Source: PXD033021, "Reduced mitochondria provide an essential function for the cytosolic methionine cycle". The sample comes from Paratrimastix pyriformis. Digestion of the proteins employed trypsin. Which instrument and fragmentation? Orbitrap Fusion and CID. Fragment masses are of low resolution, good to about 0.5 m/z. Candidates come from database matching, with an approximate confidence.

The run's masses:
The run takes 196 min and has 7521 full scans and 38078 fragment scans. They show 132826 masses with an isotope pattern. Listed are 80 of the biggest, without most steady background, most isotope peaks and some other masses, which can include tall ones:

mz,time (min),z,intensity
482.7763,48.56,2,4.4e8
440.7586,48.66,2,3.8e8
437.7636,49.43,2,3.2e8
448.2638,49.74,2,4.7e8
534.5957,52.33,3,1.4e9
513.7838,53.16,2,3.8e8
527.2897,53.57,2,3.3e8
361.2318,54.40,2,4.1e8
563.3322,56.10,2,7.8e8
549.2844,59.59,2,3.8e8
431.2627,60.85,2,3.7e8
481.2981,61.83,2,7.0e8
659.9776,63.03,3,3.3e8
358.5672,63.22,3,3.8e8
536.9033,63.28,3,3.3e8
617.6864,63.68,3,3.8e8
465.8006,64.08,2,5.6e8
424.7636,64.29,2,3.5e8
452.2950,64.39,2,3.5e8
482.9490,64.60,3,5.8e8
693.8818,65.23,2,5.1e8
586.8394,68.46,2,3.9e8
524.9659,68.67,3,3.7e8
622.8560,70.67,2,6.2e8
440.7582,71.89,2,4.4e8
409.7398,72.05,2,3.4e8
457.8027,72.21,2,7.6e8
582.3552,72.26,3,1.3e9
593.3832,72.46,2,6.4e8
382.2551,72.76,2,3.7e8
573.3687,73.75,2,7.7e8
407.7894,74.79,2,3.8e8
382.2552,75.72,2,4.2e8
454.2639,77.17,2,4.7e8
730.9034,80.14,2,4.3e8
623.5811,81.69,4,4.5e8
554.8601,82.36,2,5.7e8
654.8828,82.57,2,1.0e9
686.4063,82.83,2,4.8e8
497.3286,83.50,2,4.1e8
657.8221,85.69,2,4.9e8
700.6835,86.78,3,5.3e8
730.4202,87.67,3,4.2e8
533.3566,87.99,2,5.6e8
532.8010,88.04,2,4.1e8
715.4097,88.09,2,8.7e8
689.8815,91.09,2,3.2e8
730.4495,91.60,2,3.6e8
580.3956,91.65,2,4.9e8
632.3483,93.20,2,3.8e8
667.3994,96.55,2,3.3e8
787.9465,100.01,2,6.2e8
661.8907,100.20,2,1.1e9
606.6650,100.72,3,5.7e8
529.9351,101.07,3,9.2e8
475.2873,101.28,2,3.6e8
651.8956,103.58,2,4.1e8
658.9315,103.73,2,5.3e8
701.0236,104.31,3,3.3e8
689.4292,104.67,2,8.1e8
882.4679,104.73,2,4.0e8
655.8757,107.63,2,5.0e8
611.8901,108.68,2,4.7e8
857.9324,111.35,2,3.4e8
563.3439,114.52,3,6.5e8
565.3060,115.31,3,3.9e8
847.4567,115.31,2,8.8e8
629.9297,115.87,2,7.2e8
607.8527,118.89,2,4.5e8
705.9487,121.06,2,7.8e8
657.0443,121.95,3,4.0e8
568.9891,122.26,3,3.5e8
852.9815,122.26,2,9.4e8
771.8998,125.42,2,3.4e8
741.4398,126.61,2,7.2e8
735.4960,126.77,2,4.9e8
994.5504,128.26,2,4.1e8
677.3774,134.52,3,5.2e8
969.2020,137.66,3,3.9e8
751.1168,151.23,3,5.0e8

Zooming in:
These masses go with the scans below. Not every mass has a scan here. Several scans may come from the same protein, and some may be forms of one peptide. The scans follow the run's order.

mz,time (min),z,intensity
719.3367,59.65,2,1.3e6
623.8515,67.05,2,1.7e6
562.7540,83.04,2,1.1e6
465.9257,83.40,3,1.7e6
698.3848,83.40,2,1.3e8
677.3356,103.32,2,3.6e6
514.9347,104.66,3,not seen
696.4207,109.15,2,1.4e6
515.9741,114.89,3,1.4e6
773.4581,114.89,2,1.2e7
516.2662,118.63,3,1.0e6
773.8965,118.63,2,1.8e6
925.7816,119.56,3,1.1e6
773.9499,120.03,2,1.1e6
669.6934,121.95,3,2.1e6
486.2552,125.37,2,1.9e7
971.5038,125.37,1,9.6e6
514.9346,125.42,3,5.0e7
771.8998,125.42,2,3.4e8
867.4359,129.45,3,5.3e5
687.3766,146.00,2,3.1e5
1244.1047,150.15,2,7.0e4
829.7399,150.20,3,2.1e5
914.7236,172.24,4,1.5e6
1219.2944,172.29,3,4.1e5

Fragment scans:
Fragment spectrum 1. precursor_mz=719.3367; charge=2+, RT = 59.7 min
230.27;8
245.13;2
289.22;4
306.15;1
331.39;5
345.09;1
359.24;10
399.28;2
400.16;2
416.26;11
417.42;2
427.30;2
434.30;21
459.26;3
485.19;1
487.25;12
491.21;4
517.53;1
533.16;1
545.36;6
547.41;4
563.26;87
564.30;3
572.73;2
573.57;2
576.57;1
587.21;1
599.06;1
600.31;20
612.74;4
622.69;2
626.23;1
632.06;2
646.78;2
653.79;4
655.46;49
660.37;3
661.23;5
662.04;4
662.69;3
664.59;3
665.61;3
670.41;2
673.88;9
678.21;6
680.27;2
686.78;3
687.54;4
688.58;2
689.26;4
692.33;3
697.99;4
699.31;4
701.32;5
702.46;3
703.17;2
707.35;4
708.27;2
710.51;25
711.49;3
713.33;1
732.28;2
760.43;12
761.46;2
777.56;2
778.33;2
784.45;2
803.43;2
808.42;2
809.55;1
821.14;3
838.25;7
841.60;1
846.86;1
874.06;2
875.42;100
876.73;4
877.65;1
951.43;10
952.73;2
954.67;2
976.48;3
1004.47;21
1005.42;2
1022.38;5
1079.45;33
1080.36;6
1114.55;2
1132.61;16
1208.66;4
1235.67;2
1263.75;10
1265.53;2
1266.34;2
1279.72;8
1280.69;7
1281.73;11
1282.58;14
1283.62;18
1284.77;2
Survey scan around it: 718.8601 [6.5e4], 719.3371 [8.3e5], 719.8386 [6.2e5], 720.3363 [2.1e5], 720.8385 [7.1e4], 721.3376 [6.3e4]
Assignments:
y3 +QMR: 434.30
y4 +E: 563.26
y5 +D: 678.21
y6 +C[Carbamidomethyl]: 838.25
y7 +L: 951.43
y8 +A: 1022.38
y9 +G: 1079.45
b1 +[TMT6plex]-E: 359.24
b2 +G: 416.26
b3 +A: 487.25
b4 +L: 600.31
b5 +C[Carbamidomethyl]: 760.43
b6 +D: 875.42
b7 +E: 1004.47
b8 +Q: 1132.61
b9 +M: 1263.75
y2-NH3: 289.22
y4-H2O: 545.36
y5-H2O: 660.37
y5-NH3: 661.23
a3: 459.26
a7: 976.48
p-H2O^2: 710.51
b2 isotope: 417.42
y4 isotope: 564.30
b5 isotope: 761.46
y9 isotope: 1080.36
Likeliest peptide: [TMT6plex]-EGALC[Carbamidomethyl]DEQMR
Confidence in the match: 0.99

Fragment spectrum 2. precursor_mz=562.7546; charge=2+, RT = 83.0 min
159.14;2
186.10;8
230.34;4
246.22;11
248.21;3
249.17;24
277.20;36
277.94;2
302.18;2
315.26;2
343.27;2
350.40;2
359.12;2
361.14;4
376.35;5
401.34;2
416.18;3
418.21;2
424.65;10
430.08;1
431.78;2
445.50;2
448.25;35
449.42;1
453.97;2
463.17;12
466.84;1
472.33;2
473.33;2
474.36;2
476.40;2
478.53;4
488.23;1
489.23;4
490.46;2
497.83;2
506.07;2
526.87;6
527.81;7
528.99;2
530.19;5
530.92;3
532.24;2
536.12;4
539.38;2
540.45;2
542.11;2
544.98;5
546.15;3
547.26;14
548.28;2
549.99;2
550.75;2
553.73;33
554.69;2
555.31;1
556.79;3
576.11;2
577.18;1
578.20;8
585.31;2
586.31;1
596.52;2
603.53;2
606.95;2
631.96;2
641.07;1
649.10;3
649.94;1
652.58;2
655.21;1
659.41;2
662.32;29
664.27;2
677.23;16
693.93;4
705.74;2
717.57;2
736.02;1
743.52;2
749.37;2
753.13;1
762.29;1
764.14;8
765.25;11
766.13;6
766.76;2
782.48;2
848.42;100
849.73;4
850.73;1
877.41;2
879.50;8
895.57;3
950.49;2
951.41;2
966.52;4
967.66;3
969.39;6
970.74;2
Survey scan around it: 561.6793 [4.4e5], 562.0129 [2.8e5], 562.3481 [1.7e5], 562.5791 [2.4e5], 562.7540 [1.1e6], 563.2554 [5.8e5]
Assignments:
y2 +AR: 246.22
y3 +D: 361.14
y4 +S: 448.25
y5 +V: 547.26
y6 +D: 662.32
y7 +W: 848.42
y7^2: 424.65
y8^2 +E: 489.23
b2 +FE: 277.20
b3 +W: 463.17
b4 +D: 578.20
b5 +V: 677.23
b6 +S: 764.14
b7 +D: 879.50
y3-H2O: 343.27
y5-NH3: 530.19
a2: 249.17
p-H2O^2: 553.73
y4 isotope: 449.42
y5 isotope: 548.28
Likeliest peptide: FEWDVSDAR
Confidence in the match: 0.99

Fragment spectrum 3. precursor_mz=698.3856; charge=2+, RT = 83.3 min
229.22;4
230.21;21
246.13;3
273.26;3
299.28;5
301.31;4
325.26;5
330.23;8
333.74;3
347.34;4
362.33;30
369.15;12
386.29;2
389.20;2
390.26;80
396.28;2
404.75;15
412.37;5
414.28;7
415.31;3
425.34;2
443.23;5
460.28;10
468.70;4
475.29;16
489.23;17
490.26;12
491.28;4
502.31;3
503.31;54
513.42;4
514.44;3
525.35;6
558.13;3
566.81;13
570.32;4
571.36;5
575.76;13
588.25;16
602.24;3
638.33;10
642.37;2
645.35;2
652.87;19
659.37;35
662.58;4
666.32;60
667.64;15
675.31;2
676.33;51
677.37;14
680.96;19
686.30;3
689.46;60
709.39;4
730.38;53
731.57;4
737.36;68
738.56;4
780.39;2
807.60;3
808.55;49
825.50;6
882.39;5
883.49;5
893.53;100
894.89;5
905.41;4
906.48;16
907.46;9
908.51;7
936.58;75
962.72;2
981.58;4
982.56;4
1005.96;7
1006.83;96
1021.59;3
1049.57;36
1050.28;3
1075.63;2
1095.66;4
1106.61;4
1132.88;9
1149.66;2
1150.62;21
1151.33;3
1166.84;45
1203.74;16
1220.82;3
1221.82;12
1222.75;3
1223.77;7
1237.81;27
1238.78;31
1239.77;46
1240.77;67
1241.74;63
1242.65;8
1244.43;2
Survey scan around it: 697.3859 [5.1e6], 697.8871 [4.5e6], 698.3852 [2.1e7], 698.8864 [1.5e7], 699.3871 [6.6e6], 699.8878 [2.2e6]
Assignments:
y2 +AR: 246.13
y3 +T: 347.34
y4 +L: 460.28
y5 +Q: 588.25
y6 +A: 659.37
y7 +A: 730.38
y8 +Y: 893.53
b1 +[TMT6plex]-C[Carbamidomethyl]: 390.26
b2 +L: 503.31
b3 +Y: 666.32
b4 +A: 737.36
b5 +A: 808.55
b6 +Q: 936.58
b7 +L: 1049.57
b8 +T: 1150.62
b9 +A: 1221.82
y2-NH3: 229.22
y4-NH3: 443.23
y5-H2O: 570.32
y5-NH3: 571.36
y6-NH3: 642.37
b9-H2O: 1203.74
a1: 362.33
a2: 475.29
a3: 638.33
a4: 709.39
a7: 1021.59
p-H2O^2: 689.46
y7 isotope: 731.57
b9 isotope: 1222.75
Likeliest peptide: [TMT6plex]-C[Carbamidomethyl]LYAAQLTAR
Confidence in the match: 0.99

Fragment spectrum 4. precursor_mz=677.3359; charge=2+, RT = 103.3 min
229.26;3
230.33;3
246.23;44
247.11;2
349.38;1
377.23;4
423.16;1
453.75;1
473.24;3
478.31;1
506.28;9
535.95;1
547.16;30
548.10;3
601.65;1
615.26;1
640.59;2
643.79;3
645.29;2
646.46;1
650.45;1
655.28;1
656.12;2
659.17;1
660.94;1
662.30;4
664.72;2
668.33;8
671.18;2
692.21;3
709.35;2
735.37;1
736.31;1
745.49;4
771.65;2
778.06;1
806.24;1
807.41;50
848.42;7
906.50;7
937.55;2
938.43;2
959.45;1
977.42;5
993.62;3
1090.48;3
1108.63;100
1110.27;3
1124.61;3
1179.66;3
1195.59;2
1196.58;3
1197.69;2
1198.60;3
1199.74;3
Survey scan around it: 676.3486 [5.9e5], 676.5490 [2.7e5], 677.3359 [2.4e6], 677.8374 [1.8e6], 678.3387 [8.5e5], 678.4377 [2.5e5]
Against scan 2, the neutral mass is about 229.16 Da heavier. Recurring here: scan 2's y2, y5, y6 and y7. Moved by the same mass: that scan's b2 to 506.28, b4 to 807.41, b5 to 906.50, b6 to 993.62, b7 to 1108.63.
Assignments:
y2 +AR: 246.23
y5 +VSD: 547.16
y6 +D: 662.30
y7 +W: 848.42
y8 +E: 977.42
b1 +[TMT6plex]-F: 377.23
b2 +E: 506.28
b4 +WD: 807.41
b5 +V: 906.50
b6 +S: 993.62
b7 +D: 1108.63
b8 +A: 1179.66
y2-NH3: 229.26
b7-H2O: 1090.48
p-H2O^2: 668.33
y5 isotope: 548.10
Likeliest peptide: [TMT6plex]-FEWDVSDAR
Confidence in the match: 0.99

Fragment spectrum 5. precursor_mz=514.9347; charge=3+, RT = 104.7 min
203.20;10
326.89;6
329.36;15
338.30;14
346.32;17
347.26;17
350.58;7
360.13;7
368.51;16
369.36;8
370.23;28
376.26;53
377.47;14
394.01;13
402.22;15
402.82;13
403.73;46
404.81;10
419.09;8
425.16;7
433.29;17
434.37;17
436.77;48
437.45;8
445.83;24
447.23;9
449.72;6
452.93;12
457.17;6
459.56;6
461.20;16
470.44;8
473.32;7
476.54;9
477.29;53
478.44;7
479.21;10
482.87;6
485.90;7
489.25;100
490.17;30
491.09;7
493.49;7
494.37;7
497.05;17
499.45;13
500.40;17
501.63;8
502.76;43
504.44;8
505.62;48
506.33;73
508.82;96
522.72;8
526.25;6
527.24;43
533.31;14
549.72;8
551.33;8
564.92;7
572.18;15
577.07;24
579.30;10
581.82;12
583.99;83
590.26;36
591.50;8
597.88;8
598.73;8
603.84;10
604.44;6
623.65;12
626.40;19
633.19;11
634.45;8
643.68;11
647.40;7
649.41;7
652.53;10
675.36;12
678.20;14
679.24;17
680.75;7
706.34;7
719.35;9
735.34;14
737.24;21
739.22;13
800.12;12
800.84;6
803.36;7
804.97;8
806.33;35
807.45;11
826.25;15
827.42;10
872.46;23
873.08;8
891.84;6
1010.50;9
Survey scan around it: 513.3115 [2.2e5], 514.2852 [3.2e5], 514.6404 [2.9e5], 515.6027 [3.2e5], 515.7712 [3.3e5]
Assignments:
y4: 533.31
y5 +G: 590.26
y6 +F: 737.24
y8^2 +GA: 433.29
y9^2 +V: 482.87
b3 +[TMT6plex]-DSF: 579.30
b4 +V: 678.20
b5 +G: 735.34
b6 +A: 806.33
b6^2: 403.73
b7^2 +F: 477.29
b8 +G: 1010.50
b8^2: 505.62
b10^2 +WA: 634.45
a3: 551.33
p-H2O^3: 508.82
b6 isotope: 807.45
Likeliest peptide: [TMT6plex]-DSFVGAFGWATR
Confidence in the match: 0.99

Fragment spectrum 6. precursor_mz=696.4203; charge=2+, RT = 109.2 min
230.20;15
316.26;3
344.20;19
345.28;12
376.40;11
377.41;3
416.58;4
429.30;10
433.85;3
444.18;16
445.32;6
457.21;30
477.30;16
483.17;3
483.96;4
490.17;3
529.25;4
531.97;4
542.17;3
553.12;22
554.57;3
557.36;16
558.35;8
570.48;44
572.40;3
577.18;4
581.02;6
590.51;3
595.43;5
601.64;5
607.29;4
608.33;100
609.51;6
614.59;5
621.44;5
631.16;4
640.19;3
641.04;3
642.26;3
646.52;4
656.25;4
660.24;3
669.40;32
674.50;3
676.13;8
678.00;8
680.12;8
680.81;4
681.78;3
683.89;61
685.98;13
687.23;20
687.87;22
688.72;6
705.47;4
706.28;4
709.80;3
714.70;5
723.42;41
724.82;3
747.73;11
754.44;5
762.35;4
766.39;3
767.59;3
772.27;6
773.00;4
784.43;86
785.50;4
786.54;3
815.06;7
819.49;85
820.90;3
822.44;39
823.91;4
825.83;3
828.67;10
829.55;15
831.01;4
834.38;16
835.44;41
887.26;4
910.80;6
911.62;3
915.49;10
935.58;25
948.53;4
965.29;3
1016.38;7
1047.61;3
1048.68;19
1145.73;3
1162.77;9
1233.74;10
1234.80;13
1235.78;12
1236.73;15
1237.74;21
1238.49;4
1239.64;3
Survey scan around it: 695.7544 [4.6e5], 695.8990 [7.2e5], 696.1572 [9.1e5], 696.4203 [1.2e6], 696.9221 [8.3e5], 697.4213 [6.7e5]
Assignments:
y1 +K[TMT6plex]: 376.40
y2 +T: 477.30
y3 +M: 608.33
y4 +D: 723.42
y5 +V: 822.44
y6 +L: 935.58
y7 +L: 1048.68
b1 +[TMT6plex]-N: 344.20
b2 +L: 457.21
b3 +L: 570.48
b4 +V: 669.40
b5 +D: 784.43
b6 +M: 915.49
b5-H2O: 766.39
a1: 316.26
a2: 429.30
p-H2O^2: 687.23
y1 isotope: 377.41
y3 isotope: 609.51
b5 isotope: 785.50
Likeliest peptide: [TMT6plex]-NLLVDMTK[TMT6plex]
Confidence in the match: 0.99

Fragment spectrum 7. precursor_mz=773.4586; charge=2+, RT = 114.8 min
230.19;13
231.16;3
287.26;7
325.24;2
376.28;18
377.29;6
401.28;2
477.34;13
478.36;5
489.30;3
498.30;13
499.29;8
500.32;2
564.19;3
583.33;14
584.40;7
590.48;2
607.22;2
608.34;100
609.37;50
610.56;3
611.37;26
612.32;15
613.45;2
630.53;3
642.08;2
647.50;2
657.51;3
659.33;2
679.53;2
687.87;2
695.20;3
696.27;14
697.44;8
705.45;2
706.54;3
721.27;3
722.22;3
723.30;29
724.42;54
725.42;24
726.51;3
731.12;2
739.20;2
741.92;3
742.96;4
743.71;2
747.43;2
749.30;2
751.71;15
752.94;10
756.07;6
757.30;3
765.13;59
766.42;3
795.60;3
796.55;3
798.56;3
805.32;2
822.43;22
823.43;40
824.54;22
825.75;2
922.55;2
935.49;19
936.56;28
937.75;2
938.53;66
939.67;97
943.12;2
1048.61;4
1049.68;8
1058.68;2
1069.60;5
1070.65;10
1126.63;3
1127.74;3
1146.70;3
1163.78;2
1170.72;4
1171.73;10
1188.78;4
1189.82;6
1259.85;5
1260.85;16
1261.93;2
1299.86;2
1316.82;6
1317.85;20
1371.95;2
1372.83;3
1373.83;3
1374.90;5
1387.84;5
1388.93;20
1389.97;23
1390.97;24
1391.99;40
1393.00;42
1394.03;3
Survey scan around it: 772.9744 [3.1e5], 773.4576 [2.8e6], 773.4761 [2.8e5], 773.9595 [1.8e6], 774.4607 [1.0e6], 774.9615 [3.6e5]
Compared with scan 6, this peptide measures about 154.08 Da heavier. Shared peaks include that scan's y1, y2, y3, y4, y5, y6 and y7. Moved by the same mass: that scan's b1 to 498.30 (b3 here), b2 to 611.37 (b4 here), b3 to 724.42 (b5 here), b4 to 823.43 (b6 here), b5 to 938.53 (b7 here).
Assignments:
y1 +K[TMT6plex]: 376.28
y2 +T: 477.34
y3 +M: 608.34
y4 +D: 723.30
y5 +V: 822.43
y6 +L: 935.49
y7 +L: 1048.61
y9^2 +PN: 630.53
b1 +[TMT6plex]-G: 287.26
b3 +PN: 498.30
b4 +L: 611.37
b5 +L: 724.42
b6 +V: 823.43
b7 +D: 938.53
b8 +M: 1069.60
b9 +T: 1170.72
a4: 583.33
a6: 795.60
y1 isotope: 377.29
y2 isotope: 478.36
y3 isotope: 609.37
b5 isotope: 725.42
b6 isotope: 824.54
Likeliest peptide: [TMT6plex]-GPNLLVDMTK[TMT6plex]
Confidence in the match: 0.99

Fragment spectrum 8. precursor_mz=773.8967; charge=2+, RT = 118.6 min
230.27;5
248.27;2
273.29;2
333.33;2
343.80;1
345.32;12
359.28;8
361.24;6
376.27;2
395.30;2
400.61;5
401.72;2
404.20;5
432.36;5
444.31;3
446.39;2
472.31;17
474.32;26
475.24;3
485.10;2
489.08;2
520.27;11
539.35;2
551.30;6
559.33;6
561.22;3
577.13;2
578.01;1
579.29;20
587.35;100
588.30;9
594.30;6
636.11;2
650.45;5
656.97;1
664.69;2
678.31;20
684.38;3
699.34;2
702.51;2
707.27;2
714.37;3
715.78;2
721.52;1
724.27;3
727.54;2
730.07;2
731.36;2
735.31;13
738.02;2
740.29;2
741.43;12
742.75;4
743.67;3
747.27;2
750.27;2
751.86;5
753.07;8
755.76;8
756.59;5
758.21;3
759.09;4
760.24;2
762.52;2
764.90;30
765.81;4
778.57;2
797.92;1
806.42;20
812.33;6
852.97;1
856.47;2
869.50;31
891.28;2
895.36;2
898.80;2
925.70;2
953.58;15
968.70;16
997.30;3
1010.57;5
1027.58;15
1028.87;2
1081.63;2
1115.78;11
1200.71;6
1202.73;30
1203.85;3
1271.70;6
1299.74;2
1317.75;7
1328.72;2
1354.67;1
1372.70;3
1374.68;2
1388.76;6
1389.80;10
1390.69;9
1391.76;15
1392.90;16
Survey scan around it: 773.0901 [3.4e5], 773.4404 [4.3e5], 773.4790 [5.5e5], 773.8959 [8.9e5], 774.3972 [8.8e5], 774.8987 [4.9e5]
Compared with scan 5, this peptide measures about 4.00 Da heavier. Recurring here: that scan's b3, b4, b5, b6 and b8. Moved by the same mass: scan 5's y5 to 594.30, y6 to 741.43.
Assignments:
y5: 594.30
y6 +F: 741.43
y7 +A: 812.33
y8 +G: 869.50
y9 +V: 968.70
y10 +F: 1115.78
y11 +S: 1202.73
b1 +[TMT6plex]-D: 345.32
b2 +S: 432.36
b3 +F: 579.29
b4 +V: 678.31
b5 +G: 735.31
b6 +A: 806.42
b7 +F: 953.58
b8 +G: 1010.57
b9 +W[Trp->Kynurenin]: 1200.71
b10 +A: 1271.70
b11 +T: 1372.70
y4-NH3: 520.27
b3-H2O: 561.22
a2: 404.20
a3: 551.30
a4: 650.45
a6: 778.57
p-H2O^2: 764.90
y11 isotope: 1203.85
Likeliest peptide: [TMT6plex]-DSFVGAFGW[Trp->Kynurenin]ATR
Confidence in the match: 0.90

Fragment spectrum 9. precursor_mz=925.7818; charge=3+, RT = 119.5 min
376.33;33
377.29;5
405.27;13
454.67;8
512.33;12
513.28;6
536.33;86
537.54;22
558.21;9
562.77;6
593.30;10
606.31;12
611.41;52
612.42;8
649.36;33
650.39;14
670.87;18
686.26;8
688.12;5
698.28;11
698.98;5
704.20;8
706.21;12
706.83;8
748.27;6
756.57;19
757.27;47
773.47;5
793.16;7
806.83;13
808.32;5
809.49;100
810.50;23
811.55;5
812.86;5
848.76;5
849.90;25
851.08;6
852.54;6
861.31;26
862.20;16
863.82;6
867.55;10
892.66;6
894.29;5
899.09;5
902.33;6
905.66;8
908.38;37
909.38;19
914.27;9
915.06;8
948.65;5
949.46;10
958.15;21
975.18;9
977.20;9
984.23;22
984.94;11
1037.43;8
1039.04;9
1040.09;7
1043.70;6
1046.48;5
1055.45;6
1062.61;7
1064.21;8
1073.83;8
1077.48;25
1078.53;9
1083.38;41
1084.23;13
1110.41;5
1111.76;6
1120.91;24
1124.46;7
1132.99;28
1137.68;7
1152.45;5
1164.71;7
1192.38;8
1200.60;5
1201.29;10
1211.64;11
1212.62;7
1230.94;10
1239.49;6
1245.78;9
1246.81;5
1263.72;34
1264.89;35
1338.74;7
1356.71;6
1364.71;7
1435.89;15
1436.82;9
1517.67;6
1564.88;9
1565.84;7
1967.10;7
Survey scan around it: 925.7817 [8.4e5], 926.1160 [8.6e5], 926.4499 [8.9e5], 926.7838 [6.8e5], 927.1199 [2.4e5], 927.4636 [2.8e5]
Assignments:
y1 +K[TMT6plex]: 376.33
y2 +C[Carbamidomethyl]: 536.33
y3 +L: 649.36
y4 +C[Carbamidomethyl]: 809.49
y4^2: 405.27
y5 +V: 908.38
y6 +E: 1037.43
y7 +S: 1124.46
y8 +S: 1211.64
y8^2: 606.31
y9^2 +E: 670.87
y11^2 +TA: 757.27
y12^2 +V: 806.83
y13^2 +S: 849.90
y14^2 +E: 914.27
y15^2 +S: 958.15
y17^2 +SY: 1083.38
y18^2 +V: 1132.99
y20^2 +PV: 1230.94
b5: 512.33
b6 +V: 611.41
b7 +S: 698.28
b9 +YS: 948.65
b10 +E: 1077.48
b11 +S: 1164.71
b12 +V: 1263.72
b13 +T: 1364.71
b14 +A: 1435.89
b15 +E: 1564.88
b19: 1967.10
b19^2: 984.23
b20^2 +C[Carbamidomethyl]: 1064.21
b21^2 +L: 1120.91
b22^2 +C[Carbamidomethyl]: 1200.60
b6-H2O: 593.30
b19-H2O^2: 975.18
b21-H2O^2: 1111.76
b8 or b17-H2O^2: 861.31
y1 isotope: 377.29
b5 isotope: 513.28
b6 isotope: 612.42
y3 isotope: 650.39
y4 isotope: 810.50
y5 isotope: 909.38
b10 isotope: 1078.53
y8 isotope: 1212.62
b14 isotope: 1436.82
b15 isotope: 1565.84
Likeliest peptide: ISDPVVSYSESVTAESSEVC[Carbamidomethyl]LC[Carbamidomethyl]K[TMT6plex]
Confidence in the match: 0.99

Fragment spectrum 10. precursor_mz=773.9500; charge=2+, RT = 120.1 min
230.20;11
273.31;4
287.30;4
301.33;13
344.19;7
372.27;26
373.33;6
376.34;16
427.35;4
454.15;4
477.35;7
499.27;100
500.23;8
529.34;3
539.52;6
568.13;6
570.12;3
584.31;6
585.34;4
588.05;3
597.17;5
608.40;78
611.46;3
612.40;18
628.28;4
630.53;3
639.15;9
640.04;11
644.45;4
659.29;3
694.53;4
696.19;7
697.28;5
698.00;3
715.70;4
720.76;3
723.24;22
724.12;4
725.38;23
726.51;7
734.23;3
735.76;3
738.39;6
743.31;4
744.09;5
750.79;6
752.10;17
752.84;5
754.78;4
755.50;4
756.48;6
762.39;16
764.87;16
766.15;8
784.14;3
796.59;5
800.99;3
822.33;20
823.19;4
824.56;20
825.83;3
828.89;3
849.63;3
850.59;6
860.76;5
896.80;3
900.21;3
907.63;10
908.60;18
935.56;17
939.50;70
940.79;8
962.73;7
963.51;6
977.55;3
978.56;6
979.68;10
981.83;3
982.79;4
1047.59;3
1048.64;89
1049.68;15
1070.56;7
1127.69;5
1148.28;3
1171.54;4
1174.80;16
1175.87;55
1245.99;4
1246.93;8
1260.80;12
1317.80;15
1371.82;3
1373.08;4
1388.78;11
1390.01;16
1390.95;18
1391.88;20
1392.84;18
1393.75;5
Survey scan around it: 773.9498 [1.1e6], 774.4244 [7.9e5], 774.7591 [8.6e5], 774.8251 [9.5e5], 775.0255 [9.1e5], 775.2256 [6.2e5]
Against scan 7, this peptide measures about 0.98 Da heavier. Shared peaks include scan 7's b1, y1, y2, y3, y5, y6 and y7.
Assignments:
y1 +K[TMT6plex]: 376.34
y2 +T: 477.35
y3 +M: 608.40
y5 +VD: 822.33
y6 +L: 935.56
y7 +L: 1048.64
y9 +PN[Deamidated]: 1260.80
b1 +[TMT6plex]-G: 287.30
b3 +PN[Deamidated]: 499.27
b4 +L: 612.40
b5 +L: 725.38
b6 +V: 824.56
b7 +D: 939.50
b8 +M: 1070.56
b9 +T: 1171.54
a4: 584.31
p-H2O^2: 764.87
b3 isotope: 500.23
b5 isotope: 726.51
y5 isotope: 823.19
y7 isotope: 1049.68
Likeliest peptide: [TMT6plex]-GPN[Deamidated]LLVDMTK[TMT6plex]
Confidence in the match: 0.99

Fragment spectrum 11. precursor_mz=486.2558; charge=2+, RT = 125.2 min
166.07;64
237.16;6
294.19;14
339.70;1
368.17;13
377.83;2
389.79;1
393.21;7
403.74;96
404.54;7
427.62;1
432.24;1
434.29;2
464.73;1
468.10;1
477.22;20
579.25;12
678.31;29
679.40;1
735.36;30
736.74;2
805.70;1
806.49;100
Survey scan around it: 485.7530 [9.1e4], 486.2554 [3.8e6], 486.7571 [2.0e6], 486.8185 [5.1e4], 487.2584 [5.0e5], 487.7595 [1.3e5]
Compared with scan 5, this peptide measures about 571.29 Da lighter. Shared peaks include that scan's b3, b4, b5 and b6. Moved by the same mass: that scan's y6 to 166.07 (y1 here).
Assignments:
y1 +F: 166.07
y2 +A: 237.16
y3 +G: 294.19
y4 +V: 393.21
b2 +[TMT6plex]-DS: 432.24
b3 +F: 579.25
b4 +V: 678.31
b5 +G: 735.36
b6 +A: 806.49
p-H2O^2: 477.22
b4 isotope: 679.40
Likeliest peptide: [TMT6plex]-DSFVGAF
Confidence in the match: 0.99

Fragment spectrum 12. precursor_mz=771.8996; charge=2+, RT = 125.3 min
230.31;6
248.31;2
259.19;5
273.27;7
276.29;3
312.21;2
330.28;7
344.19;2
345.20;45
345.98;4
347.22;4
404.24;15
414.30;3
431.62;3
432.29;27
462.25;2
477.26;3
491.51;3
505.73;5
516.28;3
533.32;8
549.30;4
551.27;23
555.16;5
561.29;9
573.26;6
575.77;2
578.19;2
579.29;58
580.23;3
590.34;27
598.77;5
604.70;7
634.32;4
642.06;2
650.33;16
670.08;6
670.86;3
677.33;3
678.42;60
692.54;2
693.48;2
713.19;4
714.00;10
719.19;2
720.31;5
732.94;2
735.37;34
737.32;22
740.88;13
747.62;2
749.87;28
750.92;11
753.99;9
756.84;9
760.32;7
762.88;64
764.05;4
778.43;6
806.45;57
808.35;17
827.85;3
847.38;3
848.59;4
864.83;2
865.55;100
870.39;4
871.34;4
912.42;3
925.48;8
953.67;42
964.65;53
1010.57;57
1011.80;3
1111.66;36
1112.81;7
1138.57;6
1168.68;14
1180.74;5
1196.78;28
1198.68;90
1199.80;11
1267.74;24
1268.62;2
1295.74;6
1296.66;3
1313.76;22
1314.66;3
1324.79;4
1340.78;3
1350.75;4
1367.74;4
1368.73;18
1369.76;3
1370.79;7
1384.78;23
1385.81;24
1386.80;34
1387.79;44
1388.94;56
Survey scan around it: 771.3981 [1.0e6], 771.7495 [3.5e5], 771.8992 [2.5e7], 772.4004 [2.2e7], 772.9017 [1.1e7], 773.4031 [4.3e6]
Same neutral mass as scan 5, at another charge, but 21 min later. Recurring here: scan 5's b3, b4, b5, b6, b8, y4, y5 and y6.
Assignments:
y2 +TR: 276.29
y3 +A: 347.22
y4 +W: 533.32
y5 +G: 590.34
y6 +F: 737.32
y7 +A: 808.35
y8 +G: 865.55
y9 +V: 964.65
y10 +F: 1111.66
y11 +S: 1198.68
b1 +[TMT6plex]-D: 345.20
b2 +S: 432.29
b3 +F: 579.29
b4 +V: 678.42
b5 +G: 735.37
b6 +A: 806.45
b7 +F: 953.67
b8 +G: 1010.57
b9 +W: 1196.78
b10 +A: 1267.74
b11 +T: 1368.73
y2-NH3: 259.19
y3-NH3: 330.28
y4-NH3: 516.28
y5-NH3: 573.26
y6-NH3: 720.31
y8-H2O: 847.38
y11-H2O: 1180.74
b2-H2O: 414.30
b3-H2O: 561.29
b11-H2O: 1350.75
a2: 404.24
a3: 551.27
a4: 650.33
a7: 925.48
a9: 1168.68
a11: 1340.78
p-H2O^2: 762.88
b3 isotope: 580.23
y10 isotope: 1112.81
y11 isotope: 1199.80
b10 isotope: 1268.62
b11 isotope: 1369.76
Likeliest peptide: [TMT6plex]-DSFVGAFGWATR
Confidence in the match: 0.99

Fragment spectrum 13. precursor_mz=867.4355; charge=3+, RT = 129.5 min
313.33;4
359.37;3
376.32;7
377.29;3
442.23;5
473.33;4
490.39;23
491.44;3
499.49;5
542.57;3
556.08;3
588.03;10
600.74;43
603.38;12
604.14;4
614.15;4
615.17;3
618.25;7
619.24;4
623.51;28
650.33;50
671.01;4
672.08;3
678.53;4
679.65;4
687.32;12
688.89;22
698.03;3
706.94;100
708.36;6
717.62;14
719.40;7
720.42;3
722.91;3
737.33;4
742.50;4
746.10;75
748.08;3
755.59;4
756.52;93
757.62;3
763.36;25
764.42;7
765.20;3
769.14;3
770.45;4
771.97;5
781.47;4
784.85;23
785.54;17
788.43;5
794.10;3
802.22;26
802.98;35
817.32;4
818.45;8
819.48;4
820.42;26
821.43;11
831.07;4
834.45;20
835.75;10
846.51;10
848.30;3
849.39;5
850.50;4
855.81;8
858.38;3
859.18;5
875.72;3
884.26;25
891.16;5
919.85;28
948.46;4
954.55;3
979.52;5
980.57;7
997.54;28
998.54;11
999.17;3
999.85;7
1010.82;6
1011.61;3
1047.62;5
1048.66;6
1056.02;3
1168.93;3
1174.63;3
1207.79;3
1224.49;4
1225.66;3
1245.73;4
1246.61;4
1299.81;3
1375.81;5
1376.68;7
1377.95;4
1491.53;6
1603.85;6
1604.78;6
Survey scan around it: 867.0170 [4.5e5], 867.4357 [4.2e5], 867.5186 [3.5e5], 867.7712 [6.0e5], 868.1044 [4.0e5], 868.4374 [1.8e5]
Assignments:
y1 +K[TMT6plex]: 376.32
y2 +N: 490.39
y3 +L: 603.38
y4 +C[Carbamidomethyl]: 763.36
y5 +A: 834.45
y6 +Y: 997.54
y10^2: 678.53
y17^2: 1048.66
b3 +[TMT6plex]-C[Carbamidomethyl]DI: 618.25
b4 +T: 719.40
b5 +T: 820.42
b8 +PQE: 1174.63
b8^2: 588.03
b9 +A: 1245.73
b9^2: 623.51
b10 +M: 1376.68
b10^2: 688.89
b11^2 +G: 717.62
b12^2 +G: 746.10
b13 +I: 1603.85
b13^2: 802.22
b14^2 +Y: 884.26
b15^2 +A: 919.85
b17^2 +C[Carbamidomethyl]L: 1056.02
y2-NH3: 473.33
y6-H2O: 979.52
y2 isotope: 491.44
b3 isotope: 619.24
b4 isotope: 720.42
y4 isotope: 764.42
b5 isotope: 821.43
y6 isotope: 998.54
b9 isotope: 1246.61
b13 isotope: 1604.78
Likeliest peptide: [TMT6plex]-C[Carbamidomethyl]DITTPQEAMGGIYAC[Carbamidomethyl]LNK[TMT6plex]
Confidence in the match: 0.99

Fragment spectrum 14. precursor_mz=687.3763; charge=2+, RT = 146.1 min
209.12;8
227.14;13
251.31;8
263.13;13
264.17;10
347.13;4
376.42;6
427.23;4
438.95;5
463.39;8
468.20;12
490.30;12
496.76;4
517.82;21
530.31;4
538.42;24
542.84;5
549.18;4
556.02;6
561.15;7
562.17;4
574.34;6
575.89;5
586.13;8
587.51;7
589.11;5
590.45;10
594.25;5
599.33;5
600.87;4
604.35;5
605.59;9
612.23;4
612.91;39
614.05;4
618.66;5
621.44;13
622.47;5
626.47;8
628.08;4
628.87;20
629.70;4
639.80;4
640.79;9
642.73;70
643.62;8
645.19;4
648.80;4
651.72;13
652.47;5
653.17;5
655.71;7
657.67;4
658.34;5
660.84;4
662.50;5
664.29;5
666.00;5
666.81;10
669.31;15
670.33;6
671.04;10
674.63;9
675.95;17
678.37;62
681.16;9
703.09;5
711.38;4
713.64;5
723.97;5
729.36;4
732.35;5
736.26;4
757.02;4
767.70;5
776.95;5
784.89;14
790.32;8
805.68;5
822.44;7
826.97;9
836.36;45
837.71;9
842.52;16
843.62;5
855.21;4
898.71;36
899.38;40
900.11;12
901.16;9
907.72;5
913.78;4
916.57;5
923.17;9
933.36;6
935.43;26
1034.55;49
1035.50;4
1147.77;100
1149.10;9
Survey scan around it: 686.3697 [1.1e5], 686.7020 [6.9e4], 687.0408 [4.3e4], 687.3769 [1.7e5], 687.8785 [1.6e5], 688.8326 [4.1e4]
Assignments:
y2 +HA: 227.14
y5 +VVL: 538.42
b3 +[TMT6plex]-FNV: 590.45
b5 +MD: 836.36
b6 +V: 935.43
b7 +V: 1034.55
b8 +L: 1147.77
y2-H2O: 209.12
a2: 463.39
p-H2O^2: 678.37
b7 isotope: 1035.50
Likeliest peptide: [TMT6plex]-FNVMDVVLHA
Confidence in the match: 0.99

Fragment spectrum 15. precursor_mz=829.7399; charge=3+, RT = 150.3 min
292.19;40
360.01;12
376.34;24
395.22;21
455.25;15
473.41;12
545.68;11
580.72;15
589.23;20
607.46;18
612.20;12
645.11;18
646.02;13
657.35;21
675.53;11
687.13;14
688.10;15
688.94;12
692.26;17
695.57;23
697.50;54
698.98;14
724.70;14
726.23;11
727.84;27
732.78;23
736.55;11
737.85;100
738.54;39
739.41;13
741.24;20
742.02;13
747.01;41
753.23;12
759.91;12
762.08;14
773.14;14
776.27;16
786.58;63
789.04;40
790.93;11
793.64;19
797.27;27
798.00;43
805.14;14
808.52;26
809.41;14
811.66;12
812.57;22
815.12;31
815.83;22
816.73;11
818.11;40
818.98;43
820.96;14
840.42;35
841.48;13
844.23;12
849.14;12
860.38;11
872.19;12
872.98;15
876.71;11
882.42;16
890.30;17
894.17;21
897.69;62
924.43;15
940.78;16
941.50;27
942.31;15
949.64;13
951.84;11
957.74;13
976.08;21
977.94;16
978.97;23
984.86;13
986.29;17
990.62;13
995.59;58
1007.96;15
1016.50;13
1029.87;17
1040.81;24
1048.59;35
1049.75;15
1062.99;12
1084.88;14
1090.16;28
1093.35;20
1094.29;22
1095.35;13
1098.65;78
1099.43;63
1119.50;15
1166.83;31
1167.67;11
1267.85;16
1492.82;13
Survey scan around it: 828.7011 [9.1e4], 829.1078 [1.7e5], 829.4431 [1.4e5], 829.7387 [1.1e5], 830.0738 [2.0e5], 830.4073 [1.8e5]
Assignments:
y2 +C[Carbamidomethyl]L: 292.19
y5 +SEV: 607.46
y9: 995.59
b6: 840.42
b11^2: 697.50
b12 +V: 1492.82
b12^2: 747.01
b15^2 +TAE: 897.69
b19^2: 1098.65
b12-H2O^2: 737.85
y5-H2O or b9^2: 589.23
b6 isotope: 841.48
Likeliest peptide: [TMT6plex]-ISDPVVSYSESVTAESSEVC[Carbamidomethyl]L
Confidence in the match: 0.90

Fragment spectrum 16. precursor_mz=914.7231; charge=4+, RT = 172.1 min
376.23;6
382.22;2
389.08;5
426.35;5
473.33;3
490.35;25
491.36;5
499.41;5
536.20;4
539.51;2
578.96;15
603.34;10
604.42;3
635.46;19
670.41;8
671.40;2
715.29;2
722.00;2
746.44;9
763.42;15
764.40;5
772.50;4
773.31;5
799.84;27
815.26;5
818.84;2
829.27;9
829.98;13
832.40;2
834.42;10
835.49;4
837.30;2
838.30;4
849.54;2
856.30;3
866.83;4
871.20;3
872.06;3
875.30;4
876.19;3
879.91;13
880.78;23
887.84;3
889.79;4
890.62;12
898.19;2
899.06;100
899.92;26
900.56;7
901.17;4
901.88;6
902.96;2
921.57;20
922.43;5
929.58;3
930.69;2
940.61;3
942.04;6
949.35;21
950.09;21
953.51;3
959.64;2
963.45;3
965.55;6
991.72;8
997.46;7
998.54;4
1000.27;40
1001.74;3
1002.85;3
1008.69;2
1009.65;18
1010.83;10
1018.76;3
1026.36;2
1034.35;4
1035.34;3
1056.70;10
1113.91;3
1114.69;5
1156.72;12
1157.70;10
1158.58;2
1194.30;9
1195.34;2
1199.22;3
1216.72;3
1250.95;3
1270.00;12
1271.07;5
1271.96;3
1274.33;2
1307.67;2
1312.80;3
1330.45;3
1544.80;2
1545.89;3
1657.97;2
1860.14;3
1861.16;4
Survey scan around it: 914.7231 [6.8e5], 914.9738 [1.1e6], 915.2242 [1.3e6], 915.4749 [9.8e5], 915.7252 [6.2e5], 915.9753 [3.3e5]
Compared with scan 13, this peptide measures about 1055.58 Da heavier. Recurring here: that scan's y1, y2, y3, y4, y5 and y6. Shifted by that mass, divided by the ion's charge: scan 13's b10^2 to 1216.72 (b19^2 here).
Assignments:
y1 +K[TMT6plex]: 376.23
y2 +N: 490.35
y3 +L: 603.34
y4 +C[Carbamidomethyl]: 763.42
y5 +A: 834.42
y6 +Y: 997.46
y14^2: 899.06
y15^2 +T: 949.35
y16^2 +T: 1000.27
y17^2 +I: 1056.70
y19^2 +C[Carbamidomethyl]D: 1194.30
b2 +[TMT6plex]-PV: 426.35
b3 +L: 539.51
b4 +M: 670.41
b7 +EPI: 1009.65
b8 +F: 1156.72
b8^2: 578.96
b9 +L: 1270.00
b9^2: 635.46
b11 +C[Carbamidomethyl]D: 1544.80
b12 +I: 1657.97
b14 +TT: 1860.14
b19^2: 1216.72
y2-NH3: 473.33
y4-NH3: 746.44
b14-H2O^2: 921.57
y2 isotope: 491.36
y3 isotope: 604.42
b4 isotope: 671.40
y4 isotope: 764.40
y5 isotope: 835.49
y6 isotope: 998.54
b7 isotope: 1010.83
b8 isotope: 1157.70
b9 isotope: 1271.07
b14 isotope: 1861.16
Likeliest peptide: [TMT6plex]-PVLMEPIFLC[Carbamidomethyl]DITTPQEAM[Oxidation]GGIYAC[Carbamidomethyl]LNK[TMT6plex]
Confidence in the match: 0.99

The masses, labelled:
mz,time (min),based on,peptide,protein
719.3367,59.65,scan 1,[TMT6plex]-EGALC[Carbamidomethyl]DEQMR,Elongation factor 2 (A0ABQ8UCI6)
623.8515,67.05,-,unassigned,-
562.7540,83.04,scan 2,FEWDVSDAR,Elongation factor 2 (A0ABQ8UCI6)
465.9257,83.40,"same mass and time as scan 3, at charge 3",[TMT6plex]-C[Carbamidomethyl]LYAAQLTAR,Elongation factor 2 (A0ABQ8UCI6)
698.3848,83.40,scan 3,[TMT6plex]-C[Carbamidomethyl]LYAAQLTAR,Elongation factor 2 (A0ABQ8UCI6)
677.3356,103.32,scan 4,[TMT6plex]-FEWDVSDAR,Elongation factor 2 (A0ABQ8UCI6)
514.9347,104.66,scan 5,[TMT6plex]-DSFVGAFGWATR,Elongation factor 2 (A0ABQ8UCI6)
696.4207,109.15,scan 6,[TMT6plex]-NLLVDMTK[TMT6plex],Elongation factor 2 (A0ABQ8UCI6)
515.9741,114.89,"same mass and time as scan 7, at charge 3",[TMT6plex]-GPNLLVDMTK[TMT6plex],Elongation factor 2 (A0ABQ8UCI6)
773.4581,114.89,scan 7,[TMT6plex]-GPNLLVDMTK[TMT6plex],Elongation factor 2 (A0ABQ8UCI6)
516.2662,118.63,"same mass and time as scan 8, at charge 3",[TMT6plex]-DSFVGAFGW[Trp->Kynurenin]ATR,Elongation factor 2 (A0ABQ8UCI6)
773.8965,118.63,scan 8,[TMT6plex]-DSFVGAFGW[Trp->Kynurenin]ATR,Elongation factor 2 (A0ABQ8UCI6)
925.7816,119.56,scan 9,ISDPVVSYSESVTAESSEVC[Carbamidomethyl]LC[Carbamidomethyl]K[TMT6plex],Elongation factor 2 (A0ABQ8UCI6)
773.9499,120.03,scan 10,[TMT6plex]-GPN[Deamidated]LLVDMTK[TMT6plex],Elongation factor 2 (A0ABQ8UCI6)
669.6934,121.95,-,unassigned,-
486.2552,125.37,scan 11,[TMT6plex]-DSFVGAF,Elongation factor 2 (A0ABQ8UCI6)
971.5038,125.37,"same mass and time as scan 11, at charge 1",[TMT6plex]-DSFVGAF,Elongation factor 2 (A0ABQ8UCI6)
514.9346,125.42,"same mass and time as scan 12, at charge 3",[TMT6plex]-DSFVGAFGWATR,Elongation factor 2 (A0ABQ8UCI6)
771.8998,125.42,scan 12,[TMT6plex]-DSFVGAFGWATR,Elongation factor 2 (A0ABQ8UCI6)
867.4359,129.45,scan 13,[TMT6plex]-C[Carbamidomethyl]DITTPQEAMGGIYAC[Carbamidomethyl]LNK[TMT6plex],Elongation factor 2 (A0ABQ8UCI6)
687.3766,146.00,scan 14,[TMT6plex]-FNVMDVVLHA,Elongation factor 2 (A0ABQ8UCI6)
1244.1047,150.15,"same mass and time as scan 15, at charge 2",[TMT6plex]-ISDPVVSYSESVTAESSEVC[Carbamidomethyl]L,Elongation factor 2 (A0ABQ8UCI6)
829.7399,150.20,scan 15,[TMT6plex]-ISDPVVSYSESVTAESSEVC[Carbamidomethyl]L,Elongation factor 2 (A0ABQ8UCI6)
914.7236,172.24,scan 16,[TMT6plex]-PVLMEPIFLC[Carbamidomethyl]DITTPQEAM[Oxidation]GGIYAC[Carbamidomethyl]LNK[TMT6plex],Elongation factor 2 (A0ABQ8UCI6)
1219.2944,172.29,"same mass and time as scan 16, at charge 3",[TMT6plex]-PVLMEPIFLC[Carbamidomethyl]DITTPQEAM[Oxidation]GGIYAC[Carbamidomethyl]LNK[TMT6plex],Elongation factor 2 (A0ABQ8UCI6)

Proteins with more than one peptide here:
- Scans 1, 2, 3, 4, 5, 6, 7, 8, 9, 10, 11, 12, 13, 14, 15 and 16: 12 peptides of Elongation factor 2 (PAPYR_8680, A0ABQ8UCI6). These scans cover residues 616-638, 683-691, 702-711, 721-742, 746-755 and 772-809 of its 902 residues.